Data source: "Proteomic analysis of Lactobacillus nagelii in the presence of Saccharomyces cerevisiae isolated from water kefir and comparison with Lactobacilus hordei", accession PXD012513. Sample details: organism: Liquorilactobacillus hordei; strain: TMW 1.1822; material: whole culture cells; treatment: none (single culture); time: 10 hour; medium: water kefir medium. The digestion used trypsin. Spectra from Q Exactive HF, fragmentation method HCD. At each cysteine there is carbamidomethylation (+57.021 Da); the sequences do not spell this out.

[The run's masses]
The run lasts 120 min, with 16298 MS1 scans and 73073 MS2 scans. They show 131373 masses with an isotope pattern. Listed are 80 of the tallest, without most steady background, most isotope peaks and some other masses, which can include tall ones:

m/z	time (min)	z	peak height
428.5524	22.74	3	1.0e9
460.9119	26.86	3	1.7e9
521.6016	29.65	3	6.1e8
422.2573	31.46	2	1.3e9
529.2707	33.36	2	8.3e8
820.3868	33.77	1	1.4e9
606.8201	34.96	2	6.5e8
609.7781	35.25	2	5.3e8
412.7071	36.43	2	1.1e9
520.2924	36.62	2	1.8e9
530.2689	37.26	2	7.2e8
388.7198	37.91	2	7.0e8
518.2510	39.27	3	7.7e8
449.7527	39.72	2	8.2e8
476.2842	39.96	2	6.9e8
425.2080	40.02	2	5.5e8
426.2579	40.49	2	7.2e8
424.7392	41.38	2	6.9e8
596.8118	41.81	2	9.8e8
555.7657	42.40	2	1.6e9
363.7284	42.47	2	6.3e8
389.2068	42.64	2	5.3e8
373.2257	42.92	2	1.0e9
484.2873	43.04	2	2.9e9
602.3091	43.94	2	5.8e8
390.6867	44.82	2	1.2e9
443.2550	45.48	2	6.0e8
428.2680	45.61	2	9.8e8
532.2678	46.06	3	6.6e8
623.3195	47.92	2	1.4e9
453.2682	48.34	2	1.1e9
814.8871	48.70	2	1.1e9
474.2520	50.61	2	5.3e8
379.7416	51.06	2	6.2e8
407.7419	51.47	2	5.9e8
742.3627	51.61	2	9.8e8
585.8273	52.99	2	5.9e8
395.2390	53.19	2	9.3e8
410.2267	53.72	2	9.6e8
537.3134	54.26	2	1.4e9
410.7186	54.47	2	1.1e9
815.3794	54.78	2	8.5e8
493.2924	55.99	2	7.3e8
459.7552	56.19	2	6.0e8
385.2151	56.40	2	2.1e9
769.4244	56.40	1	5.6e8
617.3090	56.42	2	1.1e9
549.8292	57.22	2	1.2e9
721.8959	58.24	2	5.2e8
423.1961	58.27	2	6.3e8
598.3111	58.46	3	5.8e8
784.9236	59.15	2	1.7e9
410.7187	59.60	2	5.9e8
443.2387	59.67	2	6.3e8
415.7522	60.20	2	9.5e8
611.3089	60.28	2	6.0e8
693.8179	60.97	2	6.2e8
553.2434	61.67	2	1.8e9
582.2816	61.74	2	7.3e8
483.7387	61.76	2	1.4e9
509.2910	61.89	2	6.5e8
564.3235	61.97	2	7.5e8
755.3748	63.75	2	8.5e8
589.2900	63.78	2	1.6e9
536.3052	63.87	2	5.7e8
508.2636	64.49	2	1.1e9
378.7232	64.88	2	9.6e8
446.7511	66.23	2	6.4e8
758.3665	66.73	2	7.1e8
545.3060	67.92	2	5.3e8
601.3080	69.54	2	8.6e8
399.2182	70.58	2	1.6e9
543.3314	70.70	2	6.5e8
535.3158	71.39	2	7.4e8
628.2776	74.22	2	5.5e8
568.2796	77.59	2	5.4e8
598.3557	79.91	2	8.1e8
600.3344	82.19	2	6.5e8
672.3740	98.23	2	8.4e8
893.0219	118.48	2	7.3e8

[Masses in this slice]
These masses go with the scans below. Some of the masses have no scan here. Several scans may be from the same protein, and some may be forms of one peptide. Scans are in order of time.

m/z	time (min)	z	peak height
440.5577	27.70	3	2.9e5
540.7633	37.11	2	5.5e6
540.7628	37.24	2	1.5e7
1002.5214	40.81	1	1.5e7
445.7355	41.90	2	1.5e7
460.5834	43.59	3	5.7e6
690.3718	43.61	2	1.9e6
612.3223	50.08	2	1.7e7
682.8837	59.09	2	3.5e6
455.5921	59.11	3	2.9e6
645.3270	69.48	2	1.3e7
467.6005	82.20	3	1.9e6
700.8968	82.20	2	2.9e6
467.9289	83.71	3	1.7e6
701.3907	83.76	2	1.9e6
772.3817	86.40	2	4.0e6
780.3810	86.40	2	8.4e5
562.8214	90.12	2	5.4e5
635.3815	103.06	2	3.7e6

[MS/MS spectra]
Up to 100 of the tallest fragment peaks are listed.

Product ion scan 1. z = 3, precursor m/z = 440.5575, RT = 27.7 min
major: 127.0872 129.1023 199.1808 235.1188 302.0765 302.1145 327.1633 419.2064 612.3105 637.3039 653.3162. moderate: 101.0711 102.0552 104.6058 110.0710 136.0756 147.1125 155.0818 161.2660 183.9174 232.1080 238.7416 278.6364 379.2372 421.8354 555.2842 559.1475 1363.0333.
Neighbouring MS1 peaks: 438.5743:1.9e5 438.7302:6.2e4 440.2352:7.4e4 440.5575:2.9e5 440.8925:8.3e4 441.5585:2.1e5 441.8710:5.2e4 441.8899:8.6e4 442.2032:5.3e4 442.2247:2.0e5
Marked peaks: nothing assigned
Ranked matches: not identified

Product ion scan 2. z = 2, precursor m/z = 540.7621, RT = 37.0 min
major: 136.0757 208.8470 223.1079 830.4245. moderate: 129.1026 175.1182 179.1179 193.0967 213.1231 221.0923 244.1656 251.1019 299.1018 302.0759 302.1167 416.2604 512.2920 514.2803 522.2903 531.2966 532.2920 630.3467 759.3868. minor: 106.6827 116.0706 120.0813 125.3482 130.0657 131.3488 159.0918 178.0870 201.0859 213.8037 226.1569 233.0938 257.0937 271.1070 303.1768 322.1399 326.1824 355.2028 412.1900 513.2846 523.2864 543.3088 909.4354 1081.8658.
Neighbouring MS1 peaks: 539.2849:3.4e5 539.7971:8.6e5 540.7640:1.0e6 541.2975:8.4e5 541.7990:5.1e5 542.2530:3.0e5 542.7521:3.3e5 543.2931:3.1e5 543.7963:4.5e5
Marked peaks: y1-H2O at 129.1026, immonium Y at 136.0757, AE internal at 201.0859, a2 at 223.1079, y2-H2O at 226.1569, b2-H2O at 233.0938, y2 at 244.1656, b2 at 251.1019, b3 at 322.1399, y5 at 543.3088, y6 at 630.3467, y7 at 759.3868, y8 at 830.4245
Ranked matches: {"SYAESVAEPK": "99%"}

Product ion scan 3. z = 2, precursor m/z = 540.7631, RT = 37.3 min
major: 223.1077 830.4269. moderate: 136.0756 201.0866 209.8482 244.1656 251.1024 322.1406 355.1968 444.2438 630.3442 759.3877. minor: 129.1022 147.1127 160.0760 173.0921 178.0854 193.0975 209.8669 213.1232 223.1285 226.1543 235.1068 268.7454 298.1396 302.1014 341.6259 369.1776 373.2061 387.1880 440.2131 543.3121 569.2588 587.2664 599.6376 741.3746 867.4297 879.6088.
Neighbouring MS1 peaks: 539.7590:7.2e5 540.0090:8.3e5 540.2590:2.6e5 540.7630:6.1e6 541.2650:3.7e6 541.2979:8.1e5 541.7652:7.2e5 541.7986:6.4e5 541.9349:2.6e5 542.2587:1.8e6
Same precursor as scan 2 and at about the same time. The peaks in common include that scan's b2, b3, y2, y5, y6, y7 and y8.
Marked peaks: y1-H2O at 129.1022, immonium Y at 136.0756, y1 at 147.1127, AE-CO internal at 173.0921, AE internal at 201.0866, a2 at 223.1077, y2-H2O at 226.1543, YA internal at 235.1068, y2 at 244.1656, b2 at 251.1024, AEP internal at 298.1396, b3 at 322.1406, y3-H2O at 355.1968, y3 at 373.2061, AESV internal at 387.1880, y4 at 444.2438, y5 at 543.3121, y6 at 630.3442, y7-H2O at 741.3746, y7 at 759.3877, y8 at 830.4269
Ranked matches: {"SYAESVAEPK": "99%"}

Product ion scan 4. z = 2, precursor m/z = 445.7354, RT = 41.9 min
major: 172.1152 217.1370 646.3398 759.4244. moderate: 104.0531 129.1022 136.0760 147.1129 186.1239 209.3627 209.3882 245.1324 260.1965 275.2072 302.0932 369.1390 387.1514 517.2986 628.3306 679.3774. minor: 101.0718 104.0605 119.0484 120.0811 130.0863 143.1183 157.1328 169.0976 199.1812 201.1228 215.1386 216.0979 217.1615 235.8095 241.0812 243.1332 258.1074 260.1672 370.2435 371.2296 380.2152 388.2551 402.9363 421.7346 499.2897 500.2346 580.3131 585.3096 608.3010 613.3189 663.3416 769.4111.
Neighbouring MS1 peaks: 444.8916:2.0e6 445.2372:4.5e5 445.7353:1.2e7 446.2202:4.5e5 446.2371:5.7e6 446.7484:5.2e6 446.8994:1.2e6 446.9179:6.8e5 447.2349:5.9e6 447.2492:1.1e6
Marked peaks: immonium Q at 101.0718, immonium M at 104.0531, y1-H2O at 129.1022, y1-NH3 at 130.0863, y1 at 147.1129, IE-CO internal at 215.1386, a2 at 217.1370, IE internal at 243.1332, b2 at 245.1324, EQ internal at 258.1074, y2 at 260.1965, EEQ-H2O internal at 369.1390, y3-H2O at 370.2435, y3-NH3 at 371.2296, y6 2+ at 380.2152, EEQ internal at 387.1514, y3 at 388.2551, y4-H2O at 499.2897, IEEQ internal at 500.2346, y4 at 517.2986, y5-H2O at 628.3306, y5 at 646.3398, y6 at 759.4244
Ranked matches: {"MIEEQLK": "99%"}

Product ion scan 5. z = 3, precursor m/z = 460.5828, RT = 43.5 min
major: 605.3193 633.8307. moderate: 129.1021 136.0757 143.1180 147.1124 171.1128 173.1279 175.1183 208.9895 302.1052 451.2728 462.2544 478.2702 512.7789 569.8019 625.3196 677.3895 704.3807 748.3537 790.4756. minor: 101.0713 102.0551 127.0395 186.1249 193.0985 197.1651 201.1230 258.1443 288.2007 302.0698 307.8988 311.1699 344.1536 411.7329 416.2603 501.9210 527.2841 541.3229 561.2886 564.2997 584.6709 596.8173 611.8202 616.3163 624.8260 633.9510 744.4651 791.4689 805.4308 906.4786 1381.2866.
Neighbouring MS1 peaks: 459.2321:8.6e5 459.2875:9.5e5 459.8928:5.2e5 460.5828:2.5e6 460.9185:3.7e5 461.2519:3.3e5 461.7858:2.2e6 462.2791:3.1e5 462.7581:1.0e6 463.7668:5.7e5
Marked peaks: immonium Y at 136.0757, a2 at 143.1180, b2 at 171.1128, y1 at 175.1183, GANT internal at 344.1536, y6 2+ at 411.7329, y7 2+ at 462.2544, y8 2+ at 512.7789, y4-NH3 at 541.3229, y9-NH3 2+ at 561.2886, y9 2+ at 569.8019, y10 2+ at 605.3193, y11-H2O 2+ at 624.8260, y11-NH3 2+ at 625.3196, y11 2+ at 633.8307, y5-NH3 at 704.3807, y6-NH3 at 805.4308, y7-NH3 at 906.4786
Ranked matches: {"LGANTTTYLNRR": "99%"}

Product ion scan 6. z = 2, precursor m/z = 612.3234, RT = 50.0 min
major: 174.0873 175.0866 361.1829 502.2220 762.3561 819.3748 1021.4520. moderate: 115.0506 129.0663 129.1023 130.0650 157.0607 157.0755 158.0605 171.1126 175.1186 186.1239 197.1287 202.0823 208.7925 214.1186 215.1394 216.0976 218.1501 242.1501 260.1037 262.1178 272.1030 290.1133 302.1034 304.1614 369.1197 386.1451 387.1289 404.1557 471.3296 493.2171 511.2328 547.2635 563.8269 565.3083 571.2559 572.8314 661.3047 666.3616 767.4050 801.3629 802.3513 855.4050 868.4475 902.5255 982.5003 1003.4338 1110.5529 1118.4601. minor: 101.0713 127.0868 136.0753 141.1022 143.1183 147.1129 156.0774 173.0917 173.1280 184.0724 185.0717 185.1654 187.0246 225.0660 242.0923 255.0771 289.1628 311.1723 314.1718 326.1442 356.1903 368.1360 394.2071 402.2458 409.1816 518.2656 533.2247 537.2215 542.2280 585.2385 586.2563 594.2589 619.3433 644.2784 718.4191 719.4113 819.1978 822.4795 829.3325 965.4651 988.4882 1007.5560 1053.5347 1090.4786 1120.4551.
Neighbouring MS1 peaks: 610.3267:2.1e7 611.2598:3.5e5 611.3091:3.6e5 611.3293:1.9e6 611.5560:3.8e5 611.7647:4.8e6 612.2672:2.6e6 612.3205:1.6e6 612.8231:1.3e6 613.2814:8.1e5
Marked peaks: immonium Y at 136.0753, a2 at 143.1183, b2 at 171.1126, y1 at 175.1186, b3 at 242.1501, y2 at 289.1628, b4 at 356.1903, y3 at 402.2458, y9-H2O 2+ at 518.2656, y10-NH3 2+ at 547.2635, y4 at 565.3083, y5 at 666.3616, y6 at 767.4050, y7 at 868.4475, y8-NH3 at 965.4651, y8 at 982.5003, y9 at 1053.5347, y10 at 1110.5529
Ranked matches: {"LGANTTTYLNR": "99%"}

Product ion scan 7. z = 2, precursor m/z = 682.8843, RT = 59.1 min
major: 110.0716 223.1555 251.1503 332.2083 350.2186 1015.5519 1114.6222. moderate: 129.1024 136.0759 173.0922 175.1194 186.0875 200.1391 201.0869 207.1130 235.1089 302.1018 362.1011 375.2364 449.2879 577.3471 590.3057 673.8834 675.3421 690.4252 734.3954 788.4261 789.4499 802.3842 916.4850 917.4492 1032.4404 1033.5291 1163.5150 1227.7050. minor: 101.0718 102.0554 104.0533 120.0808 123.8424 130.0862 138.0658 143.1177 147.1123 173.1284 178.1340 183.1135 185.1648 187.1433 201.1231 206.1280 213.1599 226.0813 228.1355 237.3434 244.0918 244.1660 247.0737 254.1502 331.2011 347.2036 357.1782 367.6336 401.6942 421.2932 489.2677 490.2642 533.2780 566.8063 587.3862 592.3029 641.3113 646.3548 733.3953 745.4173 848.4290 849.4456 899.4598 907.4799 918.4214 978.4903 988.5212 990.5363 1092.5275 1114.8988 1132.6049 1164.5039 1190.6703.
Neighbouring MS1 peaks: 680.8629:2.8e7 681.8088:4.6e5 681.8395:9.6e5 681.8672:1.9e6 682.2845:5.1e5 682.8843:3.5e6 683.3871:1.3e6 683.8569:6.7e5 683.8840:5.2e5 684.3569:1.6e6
Marked peaks: immonium Q at 101.0718, immonium H at 110.0716, TV-CO internal at 173.1284, y1 at 175.1194, TV-H2O internal at 183.1135, LV-CO internal at 185.1648, GQ internal at 186.0875, VQ-CO internal at 200.1391, TV internal at 201.1231, LV internal at 213.1599, a2 at 223.1555, VQ internal at 228.1355, QD internal at 244.0918, b2 at 251.1503, b3-H2O at 332.2083, b3 at 350.2186, y3 at 375.2364, a4 at 421.2932, b4 at 449.2879, y4 at 490.2642, b5 at 577.3471, prec-H2O 2+ at 673.8834, y6 at 675.3421, b6 at 690.4252, y7 at 788.4261, y8-NH3 at 899.4598, y8 at 916.4850, b9 at 990.5363, y9 at 1015.5519, y10 at 1114.6222, y11 at 1227.7050
Ranked matches: {"HLVVQLGQDTVR": "99%"}

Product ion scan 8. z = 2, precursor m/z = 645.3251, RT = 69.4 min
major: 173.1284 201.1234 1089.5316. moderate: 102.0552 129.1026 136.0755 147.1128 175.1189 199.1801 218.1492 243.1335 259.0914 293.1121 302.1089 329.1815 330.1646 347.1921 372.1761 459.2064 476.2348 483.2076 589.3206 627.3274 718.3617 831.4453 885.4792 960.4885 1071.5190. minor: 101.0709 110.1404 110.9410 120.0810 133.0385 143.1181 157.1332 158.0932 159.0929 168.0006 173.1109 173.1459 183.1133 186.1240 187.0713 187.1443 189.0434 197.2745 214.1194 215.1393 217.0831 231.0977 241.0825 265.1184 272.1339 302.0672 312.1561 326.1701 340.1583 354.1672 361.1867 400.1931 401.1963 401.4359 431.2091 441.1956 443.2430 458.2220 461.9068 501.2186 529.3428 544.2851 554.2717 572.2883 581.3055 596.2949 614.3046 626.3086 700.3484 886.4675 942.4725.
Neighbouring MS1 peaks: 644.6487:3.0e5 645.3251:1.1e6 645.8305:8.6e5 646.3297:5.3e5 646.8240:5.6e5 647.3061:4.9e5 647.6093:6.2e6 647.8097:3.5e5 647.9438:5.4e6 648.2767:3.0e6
Marked peaks: immonium E at 102.0552, y1-H2O at 129.1026, y1 at 147.1128, a2 at 173.1284, b2-H2O at 183.1133, b2 at 201.1234, LE-CO internal at 215.1393, y2 at 218.1492, EE-CO internal at 231.0977, EE-H2O internal at 241.0825, LE internal at 243.1335, EE internal at 259.0914, b3-H2O at 312.1561, y3-H2O at 329.1815, b3 at 330.1646, y3 at 347.1921, LEE-H2O internal at 354.1672, LEE internal at 372.1761, b4-H2O at 441.1956, y4-H2O at 458.2220, b4 at 459.2064, y4 at 476.2348, EELE internal at 501.2186, b5 at 572.2883, y5 at 589.3206, y6-H2O at 700.3484, y6 at 718.3617, y7 at 831.4453, y8-H2O at 942.4725, y8 at 960.4885, y9-H2O at 1071.5190, y9 at 1089.5316
Ranked matches: {"SLEELEIEEAK": "99%"}

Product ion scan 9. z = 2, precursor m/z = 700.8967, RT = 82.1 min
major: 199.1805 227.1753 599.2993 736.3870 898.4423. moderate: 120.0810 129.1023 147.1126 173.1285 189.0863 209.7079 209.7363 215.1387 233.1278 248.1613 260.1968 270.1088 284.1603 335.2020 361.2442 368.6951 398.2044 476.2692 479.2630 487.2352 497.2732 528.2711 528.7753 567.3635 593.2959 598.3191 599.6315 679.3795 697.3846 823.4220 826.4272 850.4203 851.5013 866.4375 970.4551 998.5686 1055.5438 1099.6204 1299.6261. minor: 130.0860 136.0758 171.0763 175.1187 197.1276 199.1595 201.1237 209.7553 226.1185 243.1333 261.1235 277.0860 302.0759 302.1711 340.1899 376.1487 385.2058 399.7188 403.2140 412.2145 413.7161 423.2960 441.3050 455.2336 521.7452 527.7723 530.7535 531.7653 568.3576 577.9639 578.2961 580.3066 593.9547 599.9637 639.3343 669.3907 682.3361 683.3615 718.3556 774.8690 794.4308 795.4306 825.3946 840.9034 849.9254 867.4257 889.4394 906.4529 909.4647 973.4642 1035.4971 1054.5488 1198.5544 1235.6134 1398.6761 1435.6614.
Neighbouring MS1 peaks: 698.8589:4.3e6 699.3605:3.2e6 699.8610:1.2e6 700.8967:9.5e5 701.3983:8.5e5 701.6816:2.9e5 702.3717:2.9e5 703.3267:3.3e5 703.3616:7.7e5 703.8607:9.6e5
Marked peaks: immonium F at 120.0810, y1-H2O at 129.1023, y1-NH3 at 130.0860, y1 at 147.1126, b2-H2O at 171.0763, b2 at 189.0863, y2 at 260.1968, b3-H2O at 284.1603, b3 at 302.1711, b4-H2O at 385.2058, b4 at 403.2140, y5 at 567.3635, y8 at 851.5013, y9 at 998.5686, y10 at 1099.6204
Ranked matches: {"STLTFNGIGHIIK": "90%"}

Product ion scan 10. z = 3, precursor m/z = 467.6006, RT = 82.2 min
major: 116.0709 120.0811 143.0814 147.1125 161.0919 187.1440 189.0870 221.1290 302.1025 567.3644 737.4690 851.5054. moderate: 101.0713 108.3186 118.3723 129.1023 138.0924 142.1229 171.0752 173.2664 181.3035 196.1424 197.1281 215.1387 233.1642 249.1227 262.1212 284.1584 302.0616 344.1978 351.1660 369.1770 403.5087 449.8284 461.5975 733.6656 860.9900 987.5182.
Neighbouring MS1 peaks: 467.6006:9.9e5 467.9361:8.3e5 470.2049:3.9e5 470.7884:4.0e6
The same neutral mass as scan 9, in a different charge state and at about the same time. Shared peaks include that scan's b2, y1, y5 and y8.
Marked peaks: immonium F at 120.0811, y1-H2O at 129.1023, y1 at 147.1125, a2 at 161.0919, b2-H2O at 171.0752, y3 2+ at 187.1440, b2 at 189.0870, TL-H2O internal at 197.1281, TL internal at 215.1387, TF-CO internal at 221.1290, TF internal at 249.1227, b3-H2O at 284.1584, prec-H2O 3+ at 461.5975, y5 at 567.3644, y7 at 737.4690, y8 at 851.5054
Ranked matches: {"STLTFNGIGHIIK": "99%"}

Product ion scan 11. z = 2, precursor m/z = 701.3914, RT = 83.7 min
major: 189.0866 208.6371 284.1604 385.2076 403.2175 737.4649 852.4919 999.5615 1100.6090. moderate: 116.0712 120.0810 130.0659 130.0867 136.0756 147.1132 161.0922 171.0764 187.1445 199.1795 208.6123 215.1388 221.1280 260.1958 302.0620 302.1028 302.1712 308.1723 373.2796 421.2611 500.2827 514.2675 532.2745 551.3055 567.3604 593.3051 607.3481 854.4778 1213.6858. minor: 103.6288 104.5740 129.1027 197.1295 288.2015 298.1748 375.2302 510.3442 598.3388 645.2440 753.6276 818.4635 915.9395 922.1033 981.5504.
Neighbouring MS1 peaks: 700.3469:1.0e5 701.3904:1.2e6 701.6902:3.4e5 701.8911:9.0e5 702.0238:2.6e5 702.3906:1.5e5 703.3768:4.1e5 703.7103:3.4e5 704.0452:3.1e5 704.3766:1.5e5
Against scan 10, the neutral mass is about 0.99 Da heavier. The peaks in common include scan 10's b2, y1, y5 and y7. Moved by the same mass: scan 10's y8 to 852.4919.
Marked peaks: immonium F at 120.0810, y1-H2O at 129.1027, y1-NH3 at 130.0867, y1 at 147.1132, a2 at 161.0922, b2-H2O at 171.0764, TL-CO internal at 187.1445, b2 at 189.0866, TL-H2O internal at 197.1295, TL internal at 215.1388, y2 at 260.1958, b3-H2O at 284.1604, b3 at 302.1712, IGH internal at 308.1723, y3 at 373.2796, b4-H2O at 385.2076, b4 at 403.2175, y9 2+ at 500.2827, y4 at 510.3442, b5-H2O at 532.2745, y5 at 567.3604, y11-H2O 2+ at 598.3388, y11 2+ at 607.3481, y7 at 737.4649, y8 at 852.4919, y9 at 999.5615, y10 at 1100.6090, y11 at 1213.6858
Ranked matches: {"STLTFN(deam)GIGHIIK": "99%"}

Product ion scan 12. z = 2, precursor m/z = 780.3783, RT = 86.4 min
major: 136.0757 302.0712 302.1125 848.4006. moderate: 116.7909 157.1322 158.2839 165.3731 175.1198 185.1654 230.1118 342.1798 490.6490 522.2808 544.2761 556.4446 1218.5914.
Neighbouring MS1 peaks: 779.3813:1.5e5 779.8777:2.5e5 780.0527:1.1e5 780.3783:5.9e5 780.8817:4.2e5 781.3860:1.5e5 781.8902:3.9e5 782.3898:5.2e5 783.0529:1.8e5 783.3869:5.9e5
Marked peaks: immonium Y at 136.0757, y1 at 175.1198, b3 at 342.1798, y4 at 522.2808, y6 at 848.4006, y9 at 1218.5914
Ranked matches: {"VNQEQLYYLM(ox)SR": "90%"}

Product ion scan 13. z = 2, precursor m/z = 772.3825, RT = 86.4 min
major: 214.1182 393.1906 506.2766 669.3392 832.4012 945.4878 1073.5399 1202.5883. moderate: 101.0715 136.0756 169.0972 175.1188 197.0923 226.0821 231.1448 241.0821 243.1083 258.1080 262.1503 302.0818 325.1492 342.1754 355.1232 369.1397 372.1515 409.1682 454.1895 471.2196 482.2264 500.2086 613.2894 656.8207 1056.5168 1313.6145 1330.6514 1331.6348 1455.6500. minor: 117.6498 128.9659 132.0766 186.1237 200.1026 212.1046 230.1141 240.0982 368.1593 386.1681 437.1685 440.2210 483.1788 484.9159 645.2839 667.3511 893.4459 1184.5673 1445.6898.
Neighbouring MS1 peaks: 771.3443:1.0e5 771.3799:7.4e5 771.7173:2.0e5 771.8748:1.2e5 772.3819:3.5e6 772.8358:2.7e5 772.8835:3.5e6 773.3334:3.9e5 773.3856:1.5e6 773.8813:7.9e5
Relative to scan 12, the neutral mass is about 15.99 Da lighter. The peaks in common include scan 12's b3 and y1. Shifted by that mass: scan 12's y4 to 506.2766, y6 to 832.4012, y9 to 1202.5883.
Marked peaks: immonium Q at 101.0715, immonium Y at 136.0756, y1 at 175.1188, a2 at 186.1237, b2-NH3 at 197.0923, b2 at 214.1182, QE-CO internal at 230.1141, QE-H2O internal at 240.0982, NQ internal at 243.1083, QE internal at 258.1080, y2 at 262.1503, b3-NH3 at 325.1492, b3 at 342.1754, QEQ-H2O internal at 368.1593, NQE internal at 372.1515, QEQ internal at 386.1681, y3 at 393.1906, LYY internal at 440.2210, b4-NH3 at 454.1895, b4 at 471.2196, NQEQ internal at 500.2086, y4 at 506.2766, y10-H2O 2+ at 656.8207, y5 at 669.3392, y6 at 832.4012, y7 at 945.4878, y8-NH3 at 1056.5168, y8 at 1073.5399, y9-H2O at 1184.5673, y9 at 1202.5883, y10-NH3 at 1313.6145, y10 at 1330.6514
Ranked matches: {"VNQEQLYYLMSR": "99%"}

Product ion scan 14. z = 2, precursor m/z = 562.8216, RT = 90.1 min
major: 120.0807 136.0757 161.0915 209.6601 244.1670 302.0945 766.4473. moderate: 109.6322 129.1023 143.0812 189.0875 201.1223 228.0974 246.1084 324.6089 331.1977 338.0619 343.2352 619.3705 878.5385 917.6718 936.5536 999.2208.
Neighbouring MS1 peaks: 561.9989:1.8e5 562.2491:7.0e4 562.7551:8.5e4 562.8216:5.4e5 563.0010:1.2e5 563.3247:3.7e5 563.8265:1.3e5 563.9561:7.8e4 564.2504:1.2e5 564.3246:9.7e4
Marked peaks: immonium F at 120.0807, y1-H2O at 129.1023, immonium Y at 136.0757, a2 at 161.0915, b2 at 189.0875, b3-H2O at 228.0974, y2 at 244.1670, b3 at 246.1084, y3 at 343.2352, y5 at 619.3705, y6 at 766.4473, y8 at 936.5536
Ranked matches: {"TSGLFIYVPK": "99%"}

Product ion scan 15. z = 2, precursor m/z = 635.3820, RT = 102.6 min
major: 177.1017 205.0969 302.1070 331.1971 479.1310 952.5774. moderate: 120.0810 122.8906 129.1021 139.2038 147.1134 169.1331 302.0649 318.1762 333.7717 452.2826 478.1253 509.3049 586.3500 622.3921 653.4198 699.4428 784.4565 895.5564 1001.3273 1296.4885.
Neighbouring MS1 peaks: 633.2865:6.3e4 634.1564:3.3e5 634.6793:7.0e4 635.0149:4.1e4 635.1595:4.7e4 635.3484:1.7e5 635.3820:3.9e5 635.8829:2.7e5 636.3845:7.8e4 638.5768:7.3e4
Marked peaks: immonium F at 120.0810, y1-H2O at 129.1021, y1 at 147.1134, a2 at 177.1017, b2 at 205.0969, b3 at 318.1762, y3 at 331.1971, PVLAA internal at 452.2826, y6 at 586.3500, y7 at 699.4428, y9 at 895.5564, y10 at 952.5774
Ranked matches: {"GFLGPVLAAIPSK": "99%"}

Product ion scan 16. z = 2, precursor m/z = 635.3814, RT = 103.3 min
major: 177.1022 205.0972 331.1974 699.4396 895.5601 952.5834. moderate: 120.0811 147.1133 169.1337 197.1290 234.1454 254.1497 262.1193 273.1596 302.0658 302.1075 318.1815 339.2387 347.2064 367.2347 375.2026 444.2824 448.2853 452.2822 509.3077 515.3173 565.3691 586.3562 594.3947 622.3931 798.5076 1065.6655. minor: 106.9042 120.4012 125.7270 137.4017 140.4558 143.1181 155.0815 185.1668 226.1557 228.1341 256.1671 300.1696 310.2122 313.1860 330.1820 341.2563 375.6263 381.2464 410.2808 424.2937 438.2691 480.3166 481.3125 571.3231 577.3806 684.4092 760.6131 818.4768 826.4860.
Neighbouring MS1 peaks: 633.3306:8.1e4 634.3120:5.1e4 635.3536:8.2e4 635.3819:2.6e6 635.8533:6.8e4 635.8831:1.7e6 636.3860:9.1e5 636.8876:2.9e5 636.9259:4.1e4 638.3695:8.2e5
The same precursor as scan 15. The peaks in common include scan 15's b2, b3, y1, y3, y6, y7, y9 and y10.
Marked peaks: immonium F at 120.0811, y1 at 147.1133, GP internal at 155.0815, PV-CO internal at 169.1337, a2 at 177.1022, PV internal at 197.1290, b2 at 205.0972, y2 at 234.1454, GPV internal at 254.1497, LAA internal at 256.1671, b3-H2O at 300.1696, PVL internal at 310.2122, y3-H2O at 313.1860, b3 at 318.1815, y3 at 331.1974, a4 at 347.2064, LGPV internal at 367.2347, b4 at 375.2026, y4 at 444.2824, y9 2+ at 448.2853, y5 at 515.3173, PVLAAI internal at 565.3691, b6 at 571.3231, y6 at 586.3562, b7 at 684.4092, y7 at 699.4396, y8 at 798.5076, b9 at 826.4860, y9 at 895.5601, y10 at 952.5834, y11 at 1065.6655
Ranked matches: {"GFLGPVLAAIPSK": "99%"}

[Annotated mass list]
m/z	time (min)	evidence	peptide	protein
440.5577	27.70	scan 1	not assigned	-
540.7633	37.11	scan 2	SYAESVAEPK	Fe-S cluster assembly protein SufD (A0A3Q8C9M6)
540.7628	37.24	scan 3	SYAESVAEPK	Fe-S cluster assembly protein SufD (A0A3Q8C9M6)
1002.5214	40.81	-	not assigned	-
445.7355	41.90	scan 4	MIEEQLK	Fe-S cluster assembly protein SufD (A0A3Q8C9M6)
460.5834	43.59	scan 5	LGANTTTYLNRR	Fe-S cluster assembly protein SufD (A0A3Q8C9M6)
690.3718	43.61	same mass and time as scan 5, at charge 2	LGANTTTYLNRR	Fe-S cluster assembly protein SufD (A0A3Q8C9M6)
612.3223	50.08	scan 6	LGANTTTYLNR	Fe-S cluster assembly protein SufD (A0A3Q8C9M6)
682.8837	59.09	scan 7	HLVVQLGQDTVR	Fe-S cluster assembly protein SufD (A0A3Q8C9M6)
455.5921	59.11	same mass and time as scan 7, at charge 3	HLVVQLGQDTVR	Fe-S cluster assembly protein SufD (A0A3Q8C9M6)
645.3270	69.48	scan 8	SLEELEIEEAK	Fe-S cluster assembly protein SufD (A0A3Q8C9M6)
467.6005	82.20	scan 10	STLTFNGIGHIIK	Fe-S cluster assembly protein SufD (A0A3Q8C9M6)
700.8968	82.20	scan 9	STLTFNGIGHIIK	Fe-S cluster assembly protein SufD (A0A3Q8C9M6)
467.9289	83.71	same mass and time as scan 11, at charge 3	STLTFN(deam)GIGHIIK	Fe-S cluster assembly protein SufD (A0A3Q8C9M6)
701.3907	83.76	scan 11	STLTFN(deam)GIGHIIK	Fe-S cluster assembly protein SufD (A0A3Q8C9M6)
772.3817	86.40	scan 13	VNQEQLYYLMSR	Fe-S cluster assembly protein SufD (A0A3Q8C9M6)
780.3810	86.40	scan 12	VNQEQLYYLM(ox)SR	Fe-S cluster assembly protein SufD (A0A3Q8C9M6)
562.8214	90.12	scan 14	TSGLFIYVPK	Fe-S cluster assembly protein SufD (A0A3Q8C9M6)
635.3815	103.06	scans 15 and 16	GFLGPVLAAIPSK	Fe-S cluster assembly protein SufD (A0A3Q8C9M6)

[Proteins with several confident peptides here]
- Scans 2, 3, 4, 5, 6, 7, 8, 9, 10, 11, 12, 13, 14, 15 and 16: 10 peptides of Fe-S cluster assembly protein SufD (BSQ49_06980, A0A3Q8C9M6, Liquorilactobacillus hordei). These scans cover residues 13-22, 68-90, 143-152, 226-237, 314-326, 372-383 and 397-416 of its 430 residues.